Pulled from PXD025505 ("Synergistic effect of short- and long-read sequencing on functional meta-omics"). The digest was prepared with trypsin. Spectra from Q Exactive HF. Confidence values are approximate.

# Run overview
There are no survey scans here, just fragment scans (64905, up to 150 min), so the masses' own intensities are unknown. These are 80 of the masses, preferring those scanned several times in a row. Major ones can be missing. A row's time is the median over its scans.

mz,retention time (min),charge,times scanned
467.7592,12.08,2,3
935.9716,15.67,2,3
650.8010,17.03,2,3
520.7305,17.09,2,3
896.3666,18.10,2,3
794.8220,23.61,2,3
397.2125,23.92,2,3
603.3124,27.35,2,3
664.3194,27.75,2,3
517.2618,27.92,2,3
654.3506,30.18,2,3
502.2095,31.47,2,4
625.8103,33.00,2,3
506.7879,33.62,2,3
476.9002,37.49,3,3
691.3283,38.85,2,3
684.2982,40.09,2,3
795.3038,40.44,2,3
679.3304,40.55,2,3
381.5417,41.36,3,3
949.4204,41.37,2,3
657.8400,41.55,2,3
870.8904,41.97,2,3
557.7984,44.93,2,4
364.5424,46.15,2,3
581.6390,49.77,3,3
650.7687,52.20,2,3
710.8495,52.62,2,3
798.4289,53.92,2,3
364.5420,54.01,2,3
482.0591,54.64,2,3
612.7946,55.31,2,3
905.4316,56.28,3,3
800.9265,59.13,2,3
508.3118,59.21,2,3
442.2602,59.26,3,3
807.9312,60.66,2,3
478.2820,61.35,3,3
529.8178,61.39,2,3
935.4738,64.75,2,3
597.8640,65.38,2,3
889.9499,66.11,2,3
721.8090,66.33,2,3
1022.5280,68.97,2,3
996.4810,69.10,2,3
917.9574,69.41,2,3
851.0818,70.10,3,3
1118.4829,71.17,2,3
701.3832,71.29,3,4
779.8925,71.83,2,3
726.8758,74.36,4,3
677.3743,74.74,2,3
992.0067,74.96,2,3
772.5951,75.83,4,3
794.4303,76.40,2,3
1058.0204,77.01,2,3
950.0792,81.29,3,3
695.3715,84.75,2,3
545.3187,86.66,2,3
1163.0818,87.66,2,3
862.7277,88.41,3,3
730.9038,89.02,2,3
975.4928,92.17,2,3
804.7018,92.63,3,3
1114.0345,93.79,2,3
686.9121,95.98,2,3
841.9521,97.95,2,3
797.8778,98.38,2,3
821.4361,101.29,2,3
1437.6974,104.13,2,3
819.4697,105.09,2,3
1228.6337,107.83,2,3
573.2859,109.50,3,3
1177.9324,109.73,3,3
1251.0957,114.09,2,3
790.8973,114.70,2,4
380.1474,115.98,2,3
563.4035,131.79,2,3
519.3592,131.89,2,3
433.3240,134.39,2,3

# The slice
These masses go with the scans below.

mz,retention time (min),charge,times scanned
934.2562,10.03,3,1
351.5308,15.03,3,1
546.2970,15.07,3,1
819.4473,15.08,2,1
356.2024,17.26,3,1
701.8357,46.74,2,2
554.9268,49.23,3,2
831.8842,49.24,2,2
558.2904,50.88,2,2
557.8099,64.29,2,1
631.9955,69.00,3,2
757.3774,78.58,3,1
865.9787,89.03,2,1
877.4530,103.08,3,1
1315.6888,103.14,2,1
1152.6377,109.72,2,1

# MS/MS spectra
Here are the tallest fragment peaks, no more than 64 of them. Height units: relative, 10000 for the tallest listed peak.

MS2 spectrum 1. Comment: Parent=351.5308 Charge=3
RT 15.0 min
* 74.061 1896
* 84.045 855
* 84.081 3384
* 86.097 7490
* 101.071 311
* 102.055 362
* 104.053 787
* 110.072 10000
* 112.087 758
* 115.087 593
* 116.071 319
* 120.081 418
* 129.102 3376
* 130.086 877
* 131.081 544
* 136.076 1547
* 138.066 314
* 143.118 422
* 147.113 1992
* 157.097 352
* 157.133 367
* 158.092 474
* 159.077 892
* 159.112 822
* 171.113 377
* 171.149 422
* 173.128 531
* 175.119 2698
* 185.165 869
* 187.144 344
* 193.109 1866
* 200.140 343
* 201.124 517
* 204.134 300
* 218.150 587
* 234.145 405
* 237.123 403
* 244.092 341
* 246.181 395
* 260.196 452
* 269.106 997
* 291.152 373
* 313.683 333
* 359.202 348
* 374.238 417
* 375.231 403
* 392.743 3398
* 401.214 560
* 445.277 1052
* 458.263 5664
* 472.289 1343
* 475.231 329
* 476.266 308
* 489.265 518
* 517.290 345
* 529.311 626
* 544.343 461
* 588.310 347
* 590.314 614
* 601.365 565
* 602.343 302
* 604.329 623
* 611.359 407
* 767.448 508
Annotated peaks:
m/z 175.119: y1 +R
m/z 375.231: y3 +TV
m/z 472.289: y4 +P
m/z 392.743: y7(2+) +GVR
m/z 458.263: y8(2+) +M
m/z 269.106: b2 +HM
m/z 291.152: b5(2+) +GVR
m/z 158.092: y1-17
m/z 611.359: y5-17
m/z 767.448: y7-17
m/z 74.061: imm(T)
m/z 104.053: imm(M)
m/z 110.072: imm(H)
m/z 112.087: imm(R-17)
Candidate: HMGVRPTVR
Probability correct: 0.99
Other possibilities: nothing close

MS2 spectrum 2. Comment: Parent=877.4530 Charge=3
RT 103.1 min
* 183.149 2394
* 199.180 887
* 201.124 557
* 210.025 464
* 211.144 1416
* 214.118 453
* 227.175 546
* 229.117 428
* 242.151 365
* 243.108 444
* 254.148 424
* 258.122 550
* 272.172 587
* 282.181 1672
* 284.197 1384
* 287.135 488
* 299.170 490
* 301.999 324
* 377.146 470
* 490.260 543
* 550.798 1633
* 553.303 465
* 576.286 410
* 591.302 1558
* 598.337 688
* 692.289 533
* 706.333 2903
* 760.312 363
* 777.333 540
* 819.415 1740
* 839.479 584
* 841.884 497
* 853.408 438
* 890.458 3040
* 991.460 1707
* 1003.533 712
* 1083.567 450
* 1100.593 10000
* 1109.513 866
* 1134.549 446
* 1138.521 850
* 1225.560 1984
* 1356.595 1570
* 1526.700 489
Annotated peaks:
m/z 490.260: y4
m/z 591.302: y5 +T
m/z 706.333: y6 +D
m/z 819.415: y7 +L
m/z 890.458: y8 +A
m/z 1003.533: y9 +L
m/z 1100.593: y10 +P
m/z 550.798: y10(2+)
m/z 258.122: b2 +WA
m/z 598.337: b5 +VQL
m/z 839.479: b7 +LQ
m/z 1083.567: y10-17
m/z 183.149: int PL-28
m/z 199.180: int LL-28
m/z 201.124: int LD-28
m/z 211.144: int PL
m/z 214.118: int NV
m/z 227.175: int LL
m/z 229.117: int LD
m/z 243.108: int NQ
m/z 282.181: int PLA
m/z 299.170: int AVQ
m/z 377.146: int FDN
Candidate: WAVQLLQSEFDNVPLALDTTNQK
Probability correct: 0.90
Other possibilities: nothing close

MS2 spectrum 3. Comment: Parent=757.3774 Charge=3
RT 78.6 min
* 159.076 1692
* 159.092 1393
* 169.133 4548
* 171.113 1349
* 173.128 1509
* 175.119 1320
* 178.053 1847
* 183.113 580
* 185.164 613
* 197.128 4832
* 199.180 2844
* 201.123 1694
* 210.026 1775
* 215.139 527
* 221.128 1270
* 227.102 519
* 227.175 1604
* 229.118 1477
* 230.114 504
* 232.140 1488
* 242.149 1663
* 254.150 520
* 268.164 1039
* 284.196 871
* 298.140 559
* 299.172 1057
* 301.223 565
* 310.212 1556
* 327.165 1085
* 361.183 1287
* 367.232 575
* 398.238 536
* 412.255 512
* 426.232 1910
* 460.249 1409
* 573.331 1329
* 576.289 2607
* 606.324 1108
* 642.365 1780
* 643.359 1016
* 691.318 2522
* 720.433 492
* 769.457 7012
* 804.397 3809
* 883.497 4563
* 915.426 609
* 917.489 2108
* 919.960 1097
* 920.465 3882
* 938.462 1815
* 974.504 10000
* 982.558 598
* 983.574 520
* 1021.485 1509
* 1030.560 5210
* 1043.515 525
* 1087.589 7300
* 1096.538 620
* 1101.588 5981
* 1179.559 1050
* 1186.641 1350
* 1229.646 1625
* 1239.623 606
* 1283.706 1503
Annotated peaks: no assignments
Candidate: unidentified

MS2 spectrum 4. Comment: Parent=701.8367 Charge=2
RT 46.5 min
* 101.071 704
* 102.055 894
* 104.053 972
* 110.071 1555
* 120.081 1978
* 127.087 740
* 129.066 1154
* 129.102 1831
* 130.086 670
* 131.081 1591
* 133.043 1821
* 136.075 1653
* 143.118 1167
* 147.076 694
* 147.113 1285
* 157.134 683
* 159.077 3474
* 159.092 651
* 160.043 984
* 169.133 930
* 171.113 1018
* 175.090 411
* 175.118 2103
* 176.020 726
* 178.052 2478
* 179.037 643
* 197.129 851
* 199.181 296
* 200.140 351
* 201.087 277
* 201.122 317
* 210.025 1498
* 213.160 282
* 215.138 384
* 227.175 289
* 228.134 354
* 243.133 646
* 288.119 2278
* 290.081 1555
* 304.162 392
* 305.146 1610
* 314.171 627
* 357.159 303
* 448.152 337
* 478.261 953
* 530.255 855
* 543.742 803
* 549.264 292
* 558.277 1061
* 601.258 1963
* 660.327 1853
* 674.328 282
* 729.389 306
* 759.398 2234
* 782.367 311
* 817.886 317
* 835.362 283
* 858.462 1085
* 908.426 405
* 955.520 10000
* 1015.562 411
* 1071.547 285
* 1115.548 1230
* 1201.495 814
Annotated peaks:
m/z 175.118: y1 +R
m/z 304.162: y2 +E
m/z 660.327: y5 +NEL
m/z 759.398: y6 +V
m/z 858.462: y7 +V
m/z 955.520: y8 +P
m/z 478.261: y8(2+)
m/z 1115.548: y9 +C[Carbamidomethyl]
m/z 558.277: y9(2+)
m/z 159.077: b2 +SA
m/z 288.119: b3 +E
m/z 448.152: b4 +C[Carbamidomethyl]
m/z 549.264: y9-18(2+)
m/z 131.081: a2
m/z 169.133: int PV-28
m/z 197.129: int PV
m/z 201.087: int AE
m/z 215.138: int EL-28
m/z 243.133: int EL
m/z 290.081: int EC[Carbamidomethyl]
m/z 357.159: int C[Carbamidomethyl]PV
m/z 102.055: imm(E)
m/z 133.043: imm(C(cam))
Candidate: SAEC[Carbamidomethyl]PVVNELER
Probability correct: 0.99
Other possibilities: nothing close

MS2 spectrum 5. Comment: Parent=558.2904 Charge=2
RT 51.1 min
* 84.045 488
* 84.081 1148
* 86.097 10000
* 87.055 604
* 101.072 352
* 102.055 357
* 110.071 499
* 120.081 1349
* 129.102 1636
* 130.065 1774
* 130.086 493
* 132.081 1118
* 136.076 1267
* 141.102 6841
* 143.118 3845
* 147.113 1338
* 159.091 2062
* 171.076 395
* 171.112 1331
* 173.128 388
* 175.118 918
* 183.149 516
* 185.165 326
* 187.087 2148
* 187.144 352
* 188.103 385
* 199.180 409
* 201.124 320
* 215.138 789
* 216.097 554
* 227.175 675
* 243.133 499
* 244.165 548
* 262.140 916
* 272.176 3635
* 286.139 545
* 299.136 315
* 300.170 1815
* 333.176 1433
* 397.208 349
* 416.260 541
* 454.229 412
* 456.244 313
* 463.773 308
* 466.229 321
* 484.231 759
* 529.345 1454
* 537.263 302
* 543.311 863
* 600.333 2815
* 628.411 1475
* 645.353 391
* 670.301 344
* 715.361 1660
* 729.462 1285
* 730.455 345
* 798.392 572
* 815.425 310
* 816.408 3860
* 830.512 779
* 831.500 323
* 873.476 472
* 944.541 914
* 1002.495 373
Annotated peaks: no assignments
Candidate: none found

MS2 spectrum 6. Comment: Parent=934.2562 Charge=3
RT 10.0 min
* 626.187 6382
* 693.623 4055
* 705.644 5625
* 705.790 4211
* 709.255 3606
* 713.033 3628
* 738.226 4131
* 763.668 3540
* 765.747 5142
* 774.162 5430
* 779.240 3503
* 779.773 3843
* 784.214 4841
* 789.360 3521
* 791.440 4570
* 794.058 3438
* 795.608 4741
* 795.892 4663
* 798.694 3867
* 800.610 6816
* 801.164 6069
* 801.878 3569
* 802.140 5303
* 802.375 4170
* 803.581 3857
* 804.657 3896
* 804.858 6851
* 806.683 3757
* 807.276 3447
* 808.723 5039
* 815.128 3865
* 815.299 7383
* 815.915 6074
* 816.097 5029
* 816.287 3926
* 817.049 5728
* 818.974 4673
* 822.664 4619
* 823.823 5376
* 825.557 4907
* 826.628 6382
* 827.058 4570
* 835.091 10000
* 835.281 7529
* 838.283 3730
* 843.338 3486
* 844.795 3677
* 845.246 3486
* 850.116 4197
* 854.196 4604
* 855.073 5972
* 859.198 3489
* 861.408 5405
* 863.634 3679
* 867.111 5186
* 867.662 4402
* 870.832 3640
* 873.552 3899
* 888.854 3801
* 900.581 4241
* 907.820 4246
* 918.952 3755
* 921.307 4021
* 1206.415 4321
Annotated peaks: no assignments
Candidate: unassigned

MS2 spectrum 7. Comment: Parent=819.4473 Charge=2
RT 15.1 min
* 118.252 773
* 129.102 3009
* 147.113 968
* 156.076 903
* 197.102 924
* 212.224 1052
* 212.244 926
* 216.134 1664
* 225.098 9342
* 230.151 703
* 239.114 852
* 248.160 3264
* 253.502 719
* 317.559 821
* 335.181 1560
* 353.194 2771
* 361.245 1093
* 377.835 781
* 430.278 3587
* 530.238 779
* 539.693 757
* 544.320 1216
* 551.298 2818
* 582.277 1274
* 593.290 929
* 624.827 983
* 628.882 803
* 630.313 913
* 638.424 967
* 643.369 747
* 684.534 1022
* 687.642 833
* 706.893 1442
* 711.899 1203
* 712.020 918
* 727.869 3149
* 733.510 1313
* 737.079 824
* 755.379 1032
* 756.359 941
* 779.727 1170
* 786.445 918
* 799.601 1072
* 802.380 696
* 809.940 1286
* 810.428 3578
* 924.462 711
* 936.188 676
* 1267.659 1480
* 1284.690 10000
Annotated peaks:
m/z 147.113: y1 +K
m/z 248.160: y2 +T
m/z 361.245: y3 +I
m/z 1284.690: y13
m/z 706.893: y14(2+) +K
m/z 225.098: b2 +HS
m/z 353.194: b3 +K
m/z 582.277: b12(2+)
m/z 129.102: y1-18
m/z 230.151: y2-18
m/z 1267.659: y13-17
m/z 335.181: b3-18
m/z 630.313: b13-17(2+)
m/z 197.102: a2
m/z 809.940: prec-18(2+)
m/z 810.428: prec-17(2+)
m/z 216.134: int SK
Candidate: HSKPSAANQQGGIITK at M+1
Probability correct: 0.90
Other possibilities: nothing close

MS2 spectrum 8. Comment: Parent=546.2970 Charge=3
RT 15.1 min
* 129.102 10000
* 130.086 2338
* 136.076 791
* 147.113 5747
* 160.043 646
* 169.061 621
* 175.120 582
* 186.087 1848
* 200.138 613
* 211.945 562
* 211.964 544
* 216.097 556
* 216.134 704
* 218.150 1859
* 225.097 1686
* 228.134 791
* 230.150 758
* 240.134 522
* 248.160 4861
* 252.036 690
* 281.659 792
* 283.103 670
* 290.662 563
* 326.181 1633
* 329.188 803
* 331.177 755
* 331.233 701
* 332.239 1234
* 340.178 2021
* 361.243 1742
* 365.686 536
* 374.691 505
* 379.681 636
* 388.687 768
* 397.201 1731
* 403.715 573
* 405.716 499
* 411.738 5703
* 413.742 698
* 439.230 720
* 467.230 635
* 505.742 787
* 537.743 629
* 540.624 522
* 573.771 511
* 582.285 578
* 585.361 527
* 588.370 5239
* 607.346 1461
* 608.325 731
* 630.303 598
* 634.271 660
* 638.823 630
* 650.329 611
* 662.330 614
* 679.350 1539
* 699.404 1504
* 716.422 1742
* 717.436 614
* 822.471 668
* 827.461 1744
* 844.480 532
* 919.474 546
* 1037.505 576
Annotated peaks:
m/z 147.113: y1 +K
m/z 248.160: y2 +T
m/z 361.243: y3 +I
m/z 588.370: y6 +GGI
m/z 716.422: y7 +Q
m/z 844.480: y8 +Q
m/z 225.097: b2 +HS
m/z 679.350: b7
m/z 340.178: b7(2+)
m/z 397.201: b8(2+) +N
m/z 582.285: b12(2+)
m/z 638.823: b13(2+) +I
m/z 129.102: y1-18
m/z 130.086: y1-17
m/z 230.150: y2-18
m/z 699.404: y7-17
m/z 827.461: y8-17
m/z 413.742: y8-18(2+)
m/z 662.330: b7-17
m/z 331.177: b7-18(2+)
m/z 388.687: b8-17(2+)
m/z 573.771: b12-17(2+)
m/z 630.303: b13-17(2+)
m/z 540.624: prec-17(3+)
m/z 186.087: int AN
m/z 216.134: int SK
m/z 228.134: int GGI
Candidate: HSKPSAANQQGGIITK
Probability correct: 0.99
Other possibilities: nothing close

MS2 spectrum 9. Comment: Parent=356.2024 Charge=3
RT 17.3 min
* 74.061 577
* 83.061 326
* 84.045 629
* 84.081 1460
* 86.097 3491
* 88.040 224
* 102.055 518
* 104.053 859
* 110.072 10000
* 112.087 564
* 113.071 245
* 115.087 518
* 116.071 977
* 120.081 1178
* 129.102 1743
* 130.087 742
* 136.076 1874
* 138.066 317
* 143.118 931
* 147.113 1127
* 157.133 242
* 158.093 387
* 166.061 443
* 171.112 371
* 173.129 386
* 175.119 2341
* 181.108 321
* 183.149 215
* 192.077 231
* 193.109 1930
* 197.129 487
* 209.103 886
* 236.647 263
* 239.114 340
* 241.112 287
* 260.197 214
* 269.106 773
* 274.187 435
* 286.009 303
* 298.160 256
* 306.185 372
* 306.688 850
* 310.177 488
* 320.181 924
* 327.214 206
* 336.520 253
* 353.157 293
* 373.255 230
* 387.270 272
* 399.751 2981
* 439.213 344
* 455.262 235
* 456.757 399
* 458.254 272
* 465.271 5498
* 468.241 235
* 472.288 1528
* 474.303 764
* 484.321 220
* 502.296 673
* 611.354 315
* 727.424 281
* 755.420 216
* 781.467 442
Compared with scan 1, this peptide measures about 14.01 Da heavier. Recurring here: that scan's b2, y1 and y4. Shifted by that mass, divided by the ion's charge: scan 1's b5(2+) to 298.160, y7(2+) to 399.751, y8(2+) to 465.271.
Annotated peaks:
m/z 175.119: y1 +R
m/z 274.187: y2 +V
m/z 472.288: y4 +PT
m/z 236.647: y4(2+)
m/z 399.751: y7(2+) +GVR[Methyl]
m/z 465.271: y8(2+) +M
m/z 269.106: b2 +HM
m/z 298.160: b5(2+) +GVR[Methyl]
m/z 158.093: y1-17
m/z 455.262: y4-17
m/z 781.467: y7-17
m/z 456.757: y8-17(2+)
m/z 241.112: a2
m/z 327.214: int GVR[Methyl]
m/z 458.254: int MGVR[Methyl]
m/z 74.061: imm(T)
m/z 104.053: imm(M)
m/z 110.072: imm(H)
m/z 112.087: imm(R-17)
Candidate: HMGVR[Methyl]PTVR
Probability correct: 0.60
Other possibilities: anything else [0.40]

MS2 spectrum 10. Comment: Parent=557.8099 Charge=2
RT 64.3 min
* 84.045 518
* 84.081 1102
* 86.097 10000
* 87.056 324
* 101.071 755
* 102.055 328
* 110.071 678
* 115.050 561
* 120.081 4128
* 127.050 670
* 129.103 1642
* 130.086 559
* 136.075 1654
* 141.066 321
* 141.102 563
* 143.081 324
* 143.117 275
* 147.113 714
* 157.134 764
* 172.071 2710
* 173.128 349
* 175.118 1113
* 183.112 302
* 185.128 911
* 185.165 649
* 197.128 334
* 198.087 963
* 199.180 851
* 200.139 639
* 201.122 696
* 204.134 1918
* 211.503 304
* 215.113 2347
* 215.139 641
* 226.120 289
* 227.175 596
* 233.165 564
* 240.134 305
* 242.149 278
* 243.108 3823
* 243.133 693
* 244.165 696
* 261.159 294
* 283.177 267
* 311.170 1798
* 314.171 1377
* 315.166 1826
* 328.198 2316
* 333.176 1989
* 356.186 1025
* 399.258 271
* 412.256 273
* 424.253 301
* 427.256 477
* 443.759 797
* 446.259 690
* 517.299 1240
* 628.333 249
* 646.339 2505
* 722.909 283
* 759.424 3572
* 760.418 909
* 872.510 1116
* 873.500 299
Annotated peaks:
m/z 147.113: y1 +K
m/z 204.134: y2 +G
m/z 333.176: y3 +E
m/z 446.259: y4 +I
m/z 517.299: y5 +A
m/z 646.339: y6 +E
m/z 759.424: y7 +L
m/z 872.510: y8 +L
m/z 115.050: b2 +GG
m/z 172.071: b3 +G
m/z 243.108: b4 +A
m/z 129.103: y1-18
m/z 130.086: y1-17
m/z 315.166: y3-18
m/z 628.333: y6-18
m/z 87.056: a2
m/z 215.113: a4
m/z 157.134: int AL-28
m/z 185.128: int AL
m/z 199.180: int LL-28
m/z 215.139: int LE-28
m/z 227.175: int LL
m/z 242.149: int GAL
m/z 243.133: int LE
m/z 314.171: int LEA
m/z 427.256: int ALLE
m/z 84.045: imm(E-18)
m/z 84.081: imm(K-17)
m/z 86.097: imm(L/I)
m/z 102.055: imm(E)
Candidate: GGGALLEAIEGK
Probability correct: 0.99
Other possibilities: nothing close

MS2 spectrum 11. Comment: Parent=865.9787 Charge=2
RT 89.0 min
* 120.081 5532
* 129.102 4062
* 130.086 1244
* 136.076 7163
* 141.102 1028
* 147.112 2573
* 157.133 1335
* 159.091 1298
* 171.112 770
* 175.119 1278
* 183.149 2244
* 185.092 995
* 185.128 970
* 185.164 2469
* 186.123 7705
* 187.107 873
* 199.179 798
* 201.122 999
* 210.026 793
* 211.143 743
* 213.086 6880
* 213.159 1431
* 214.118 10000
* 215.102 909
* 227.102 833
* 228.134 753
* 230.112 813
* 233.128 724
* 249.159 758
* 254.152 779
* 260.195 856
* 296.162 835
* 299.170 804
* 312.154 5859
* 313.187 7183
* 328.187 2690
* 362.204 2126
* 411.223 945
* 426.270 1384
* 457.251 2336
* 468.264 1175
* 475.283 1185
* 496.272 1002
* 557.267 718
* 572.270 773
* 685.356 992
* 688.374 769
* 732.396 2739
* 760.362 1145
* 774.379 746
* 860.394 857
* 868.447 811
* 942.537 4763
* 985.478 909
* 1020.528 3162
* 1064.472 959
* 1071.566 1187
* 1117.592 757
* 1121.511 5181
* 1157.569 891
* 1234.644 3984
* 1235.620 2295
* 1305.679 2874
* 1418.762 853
Annotated peaks:
m/z 147.112: y1 +K
m/z 362.204: y4 +GTG
m/z 475.283: y5 +I
m/z 732.396: y7 +WA
m/z 942.537: y9 +PI
m/z 1234.644: y11 +YE
m/z 1305.679: y12 +A
m/z 1418.762: y13 +I
m/z 214.118: b2 +NV
m/z 313.187: b3 +V
m/z 426.270: b4 +I
m/z 129.102: y1-18
m/z 130.086: y1-17
m/z 187.107: y2-17
m/z 296.162: b3-17
m/z 868.447: b8-18
m/z 186.123: a2
m/z 157.133: int IA-28
m/z 171.112: int IG
m/z 183.149: int PI-28
m/z 185.128: int IA
m/z 185.164: int VI-28
m/z 211.143: int PI
m/z 213.159: int VI
m/z 227.102: int EP
m/z 136.076: imm(Y)
m/z 159.091: imm(W)
Candidate: NVVIAYEPIWAIGTGK
Probability correct: 0.99
Other possibilities: nothing close

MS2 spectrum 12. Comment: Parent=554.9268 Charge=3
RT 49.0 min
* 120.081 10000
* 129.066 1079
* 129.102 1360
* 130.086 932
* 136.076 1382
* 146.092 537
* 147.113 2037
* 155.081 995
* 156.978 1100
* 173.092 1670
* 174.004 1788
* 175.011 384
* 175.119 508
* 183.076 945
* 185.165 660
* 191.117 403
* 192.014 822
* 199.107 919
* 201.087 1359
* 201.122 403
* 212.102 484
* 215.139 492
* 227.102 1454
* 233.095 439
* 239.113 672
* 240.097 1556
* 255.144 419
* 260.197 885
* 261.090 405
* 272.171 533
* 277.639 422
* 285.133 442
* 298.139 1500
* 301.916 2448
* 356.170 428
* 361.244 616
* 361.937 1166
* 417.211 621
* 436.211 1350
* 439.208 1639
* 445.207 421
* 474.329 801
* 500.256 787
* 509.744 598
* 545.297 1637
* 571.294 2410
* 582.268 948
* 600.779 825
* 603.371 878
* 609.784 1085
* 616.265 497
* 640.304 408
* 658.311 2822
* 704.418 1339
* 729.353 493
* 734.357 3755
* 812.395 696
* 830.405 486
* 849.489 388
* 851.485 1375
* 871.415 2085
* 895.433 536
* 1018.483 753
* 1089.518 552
Annotated peaks:
m/z 175.119: y1 +R
m/z 272.171: y2 +P
m/z 500.256: y4 +NN
m/z 571.294: y5 +A
m/z 734.357: y6 +Y
m/z 871.415: y7 +H
m/z 436.211: y7(2+)
m/z 1018.483: y8 +F
m/z 509.744: y8(2+)
m/z 1089.518: y9 +A
m/z 609.784: y10(2+) +E
m/z 658.311: y11(2+) +P
m/z 439.208: y11(3+)
m/z 201.087: b2 +EA
m/z 445.207: b4 +FP
m/z 255.144: y2-17
m/z 277.639: y5-17(2+)
m/z 600.779: y10-18(2+)
m/z 183.076: b2-18
m/z 173.092: a2
m/z 417.211: a4
m/z 199.107: int PE-28
m/z 212.102: int NP
m/z 227.102: int PE
m/z 285.133: int FH
m/z 298.139: int PEA
m/z 356.170: int AFH
m/z 582.268: int PEAFH
m/z 120.081: imm(F)
m/z 136.076: imm(Y)
Candidate: EAFPEAFHYANNPR
Probability correct: 0.99
Other possibilities: nothing close
Probable co-eluting peptide: QQFTELTIK, charge 2, m/z 554.31; its peaks: y1 147.113, y2 260.197, y3 361.244, y4 474.329, y5 603.371, y6 704.418, y7 851.485

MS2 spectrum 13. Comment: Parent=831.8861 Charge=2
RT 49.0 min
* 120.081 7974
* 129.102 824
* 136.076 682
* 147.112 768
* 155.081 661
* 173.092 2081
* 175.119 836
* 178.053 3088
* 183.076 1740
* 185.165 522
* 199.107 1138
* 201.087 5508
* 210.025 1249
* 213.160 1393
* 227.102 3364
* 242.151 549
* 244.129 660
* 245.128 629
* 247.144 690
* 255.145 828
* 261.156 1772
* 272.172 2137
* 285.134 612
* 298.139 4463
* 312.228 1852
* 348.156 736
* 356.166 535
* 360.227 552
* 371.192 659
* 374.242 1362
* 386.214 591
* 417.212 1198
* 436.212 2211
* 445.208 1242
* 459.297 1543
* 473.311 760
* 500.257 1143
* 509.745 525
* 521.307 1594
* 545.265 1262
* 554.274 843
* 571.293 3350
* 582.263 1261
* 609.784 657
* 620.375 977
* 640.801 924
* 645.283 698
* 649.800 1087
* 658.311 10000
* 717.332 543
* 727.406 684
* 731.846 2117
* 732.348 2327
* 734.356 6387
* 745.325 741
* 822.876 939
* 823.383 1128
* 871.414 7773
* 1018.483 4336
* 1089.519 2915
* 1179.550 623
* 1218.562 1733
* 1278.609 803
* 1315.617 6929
Same neutral mass as scan 12, in a different charge state and at about the same time. Recurring here: scan 12's y6, y7, y7(2+), y8, y8(2+), y9, y10(2+) and y11(2+).
Annotated peaks:
m/z 175.119: y1 +R
m/z 272.172: y2 +P
m/z 386.214: y3 +N
m/z 500.257: y4 +N
m/z 571.293: y5 +A
m/z 734.356: y6 +Y
m/z 871.414: y7 +H
m/z 436.212: y7(2+)
m/z 1018.483: y8 +F
m/z 509.745: y8(2+)
m/z 1089.519: y9 +A
m/z 545.265: y9(2+)
m/z 1218.562: y10 +E
m/z 609.784: y10(2+)
m/z 1315.617: y11 +P
m/z 658.311: y11(2+)
m/z 731.846: y12(2+) +F
m/z 201.087: b2 +EA
m/z 348.156: b3 +F
m/z 445.208: b4 +P
m/z 645.283: b6 +EA
m/z 582.263: b10(2+)
m/z 255.145: y2-17
m/z 717.332: y6-17
m/z 649.800: y11-17(2+)
m/z 183.076: b2-18
m/z 173.092: a2
m/z 417.212: a4
m/z 822.876: prec-18(2+)
m/z 199.107: int PE-28
m/z 227.102: int PE
m/z 245.128: int FP
m/z 285.134: int FH
m/z 298.139: int PEA
m/z 745.325: int PEAFHY
m/z 120.081: imm(F)
m/z 136.076: imm(Y)
m/z 732.348: y12(2+) M+1
m/z 823.383: prec-18(2+) M+1
Candidate: EAFPEAFHYANNPR
Probability correct: 0.99
Other possibilities: nothing close

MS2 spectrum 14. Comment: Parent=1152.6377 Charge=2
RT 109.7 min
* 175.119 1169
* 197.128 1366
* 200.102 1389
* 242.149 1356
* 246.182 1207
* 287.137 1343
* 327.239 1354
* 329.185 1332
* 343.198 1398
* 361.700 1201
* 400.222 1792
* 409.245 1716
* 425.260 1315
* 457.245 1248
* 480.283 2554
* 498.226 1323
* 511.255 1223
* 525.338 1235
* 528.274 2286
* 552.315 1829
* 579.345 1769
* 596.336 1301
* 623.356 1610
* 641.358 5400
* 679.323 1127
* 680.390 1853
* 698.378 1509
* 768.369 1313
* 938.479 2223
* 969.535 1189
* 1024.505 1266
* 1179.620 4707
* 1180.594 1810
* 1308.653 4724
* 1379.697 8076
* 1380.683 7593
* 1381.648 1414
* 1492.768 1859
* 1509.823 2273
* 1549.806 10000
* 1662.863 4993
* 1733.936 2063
Annotated peaks:
m/z 246.182: y2 +VK
m/z 409.245: y3 +Y
m/z 480.283: y4 +A
m/z 579.345: y5 +V
m/z 680.390: y6 +T
m/z 938.479: y8 +EE
m/z 1179.620: y11 +GAL
m/z 1308.653: y12 +E
m/z 1379.697: y13 +A
m/z 1492.768: y14 +I
m/z 1549.806: y15 +G
m/z 1662.863: y16 +L
m/z 1733.936: y17 +A
m/z 641.358: b7
m/z 552.315: b6-18
m/z 623.356: b7-18
m/z 200.102: int QA
m/z 242.149: int GIA
Candidate: IGIASQALGIAEGALEETVAYVK at M+1
Probability correct: 0.99
Other possibilities: nothing close

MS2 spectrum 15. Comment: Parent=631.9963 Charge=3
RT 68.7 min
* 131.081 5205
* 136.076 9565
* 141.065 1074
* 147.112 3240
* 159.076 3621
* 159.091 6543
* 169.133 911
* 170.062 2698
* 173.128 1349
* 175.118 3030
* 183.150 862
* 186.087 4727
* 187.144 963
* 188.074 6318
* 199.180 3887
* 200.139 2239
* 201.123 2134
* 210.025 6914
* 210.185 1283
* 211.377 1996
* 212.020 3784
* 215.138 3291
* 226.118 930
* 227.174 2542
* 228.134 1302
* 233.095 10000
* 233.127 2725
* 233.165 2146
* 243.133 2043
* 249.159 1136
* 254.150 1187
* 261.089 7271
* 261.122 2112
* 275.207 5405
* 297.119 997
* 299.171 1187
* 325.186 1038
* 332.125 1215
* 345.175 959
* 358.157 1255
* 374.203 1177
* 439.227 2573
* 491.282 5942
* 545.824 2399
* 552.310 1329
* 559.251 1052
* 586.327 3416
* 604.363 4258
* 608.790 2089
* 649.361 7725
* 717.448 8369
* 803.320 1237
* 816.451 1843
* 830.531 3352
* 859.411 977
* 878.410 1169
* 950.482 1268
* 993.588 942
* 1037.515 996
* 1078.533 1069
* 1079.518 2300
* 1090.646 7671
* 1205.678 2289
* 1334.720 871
Annotated peaks:
m/z 147.112: y1 +K
m/z 275.207: y2 +K
m/z 491.282: y4 +TD
m/z 604.363: y5 +I
m/z 717.448: y6 +L
m/z 830.531: y7 +I
m/z 993.588: y8 +Y
m/z 1090.646: y9 +P
m/z 545.824: y9(2+)
m/z 1205.678: y10 +D
m/z 1334.720: y11 +E
m/z 261.089: b2 +ME
m/z 332.125: b3 +A
m/z 559.251: b5 +NL
m/z 803.320: b7 +ED
m/z 233.095: a2
m/z 186.087: int AN
m/z 187.144: int IT-28
m/z 199.180: int IL-28
m/z 200.139: int NL-28
m/z 215.138: int IT
m/z 227.174: int IL
m/z 228.134: int NL
m/z 233.127: int PY-28
m/z 243.133: int LE
m/z 261.122: int PY
m/z 299.171: int ANL
m/z 345.175: int TDK
m/z 358.157: int LED
m/z 374.203: int PYI
m/z 136.076: imm(Y)
Candidate: MEANLEDPYILITDKK at M+1
Probability correct: 0.90
Other possibilities: nothing close

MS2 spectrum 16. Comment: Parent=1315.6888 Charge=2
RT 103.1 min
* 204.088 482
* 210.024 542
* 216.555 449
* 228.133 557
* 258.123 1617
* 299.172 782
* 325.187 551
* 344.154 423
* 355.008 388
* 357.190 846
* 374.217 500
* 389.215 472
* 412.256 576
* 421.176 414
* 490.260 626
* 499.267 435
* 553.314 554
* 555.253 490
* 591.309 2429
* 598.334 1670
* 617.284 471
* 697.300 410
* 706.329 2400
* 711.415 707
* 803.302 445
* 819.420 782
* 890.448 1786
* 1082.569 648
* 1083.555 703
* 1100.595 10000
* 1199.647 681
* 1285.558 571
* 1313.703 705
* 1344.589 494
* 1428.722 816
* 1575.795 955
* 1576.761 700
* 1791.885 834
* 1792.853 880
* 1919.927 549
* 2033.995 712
The same neutral mass as scan 2, at another charge and at about the same time. Recurring here: that scan's b2, b5, y4, y5, y6, y7, y8 and y10.
Annotated peaks:
m/z 389.215: y3 +NQK
m/z 490.260: y4 +T
m/z 591.309: y5 +T
m/z 706.329: y6 +D
m/z 819.420: y7 +L
m/z 890.448: y8 +A
m/z 1100.595: y10 +PL
m/z 1199.647: y11 +V
m/z 1313.703: y12 +N
m/z 1428.722: y13 +D
m/z 1575.795: y14 +F
m/z 1791.885: y16 +SE
m/z 1919.927: y17 +Q
m/z 258.123: b2 +WA
m/z 357.190: b3 +V
m/z 598.334: b5 +QL
m/z 711.415: b6 +L
m/z 1082.569: y10-18
m/z 1083.555: y10-17
m/z 228.133: int VQ
m/z 299.172: int AVQ
m/z 344.154: int TNQ
m/z 412.256: int AVQL
Candidate: WAVQLLQSEFDNVPLALDTTNQK
Probability correct: 0.90
Other possibilities: nothing close

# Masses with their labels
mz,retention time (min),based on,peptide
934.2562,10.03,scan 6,unknown
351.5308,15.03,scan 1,HMGVRPTVR
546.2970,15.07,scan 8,HSKPSAANQQGGIITK
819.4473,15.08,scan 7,HSKPSAANQQGGIITK at M+1
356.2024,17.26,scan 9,HMGVR[Methyl]PTVR (uncertain)
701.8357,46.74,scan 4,SAEC[Carbamidomethyl]PVVNELER
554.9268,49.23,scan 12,EAFPEAFHYANNPR
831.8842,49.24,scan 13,EAFPEAFHYANNPR
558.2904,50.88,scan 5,unknown
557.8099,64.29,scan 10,GGGALLEAIEGK
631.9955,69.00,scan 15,MEANLEDPYILITDKK at M+1
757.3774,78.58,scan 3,unknown
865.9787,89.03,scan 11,NVVIAYEPIWAIGTGK
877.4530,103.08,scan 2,WAVQLLQSEFDNVPLALDTTNQK
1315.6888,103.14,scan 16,WAVQLLQSEFDNVPLALDTTNQK
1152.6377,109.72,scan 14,IGIASQALGIAEGALEETVAYVK at M+1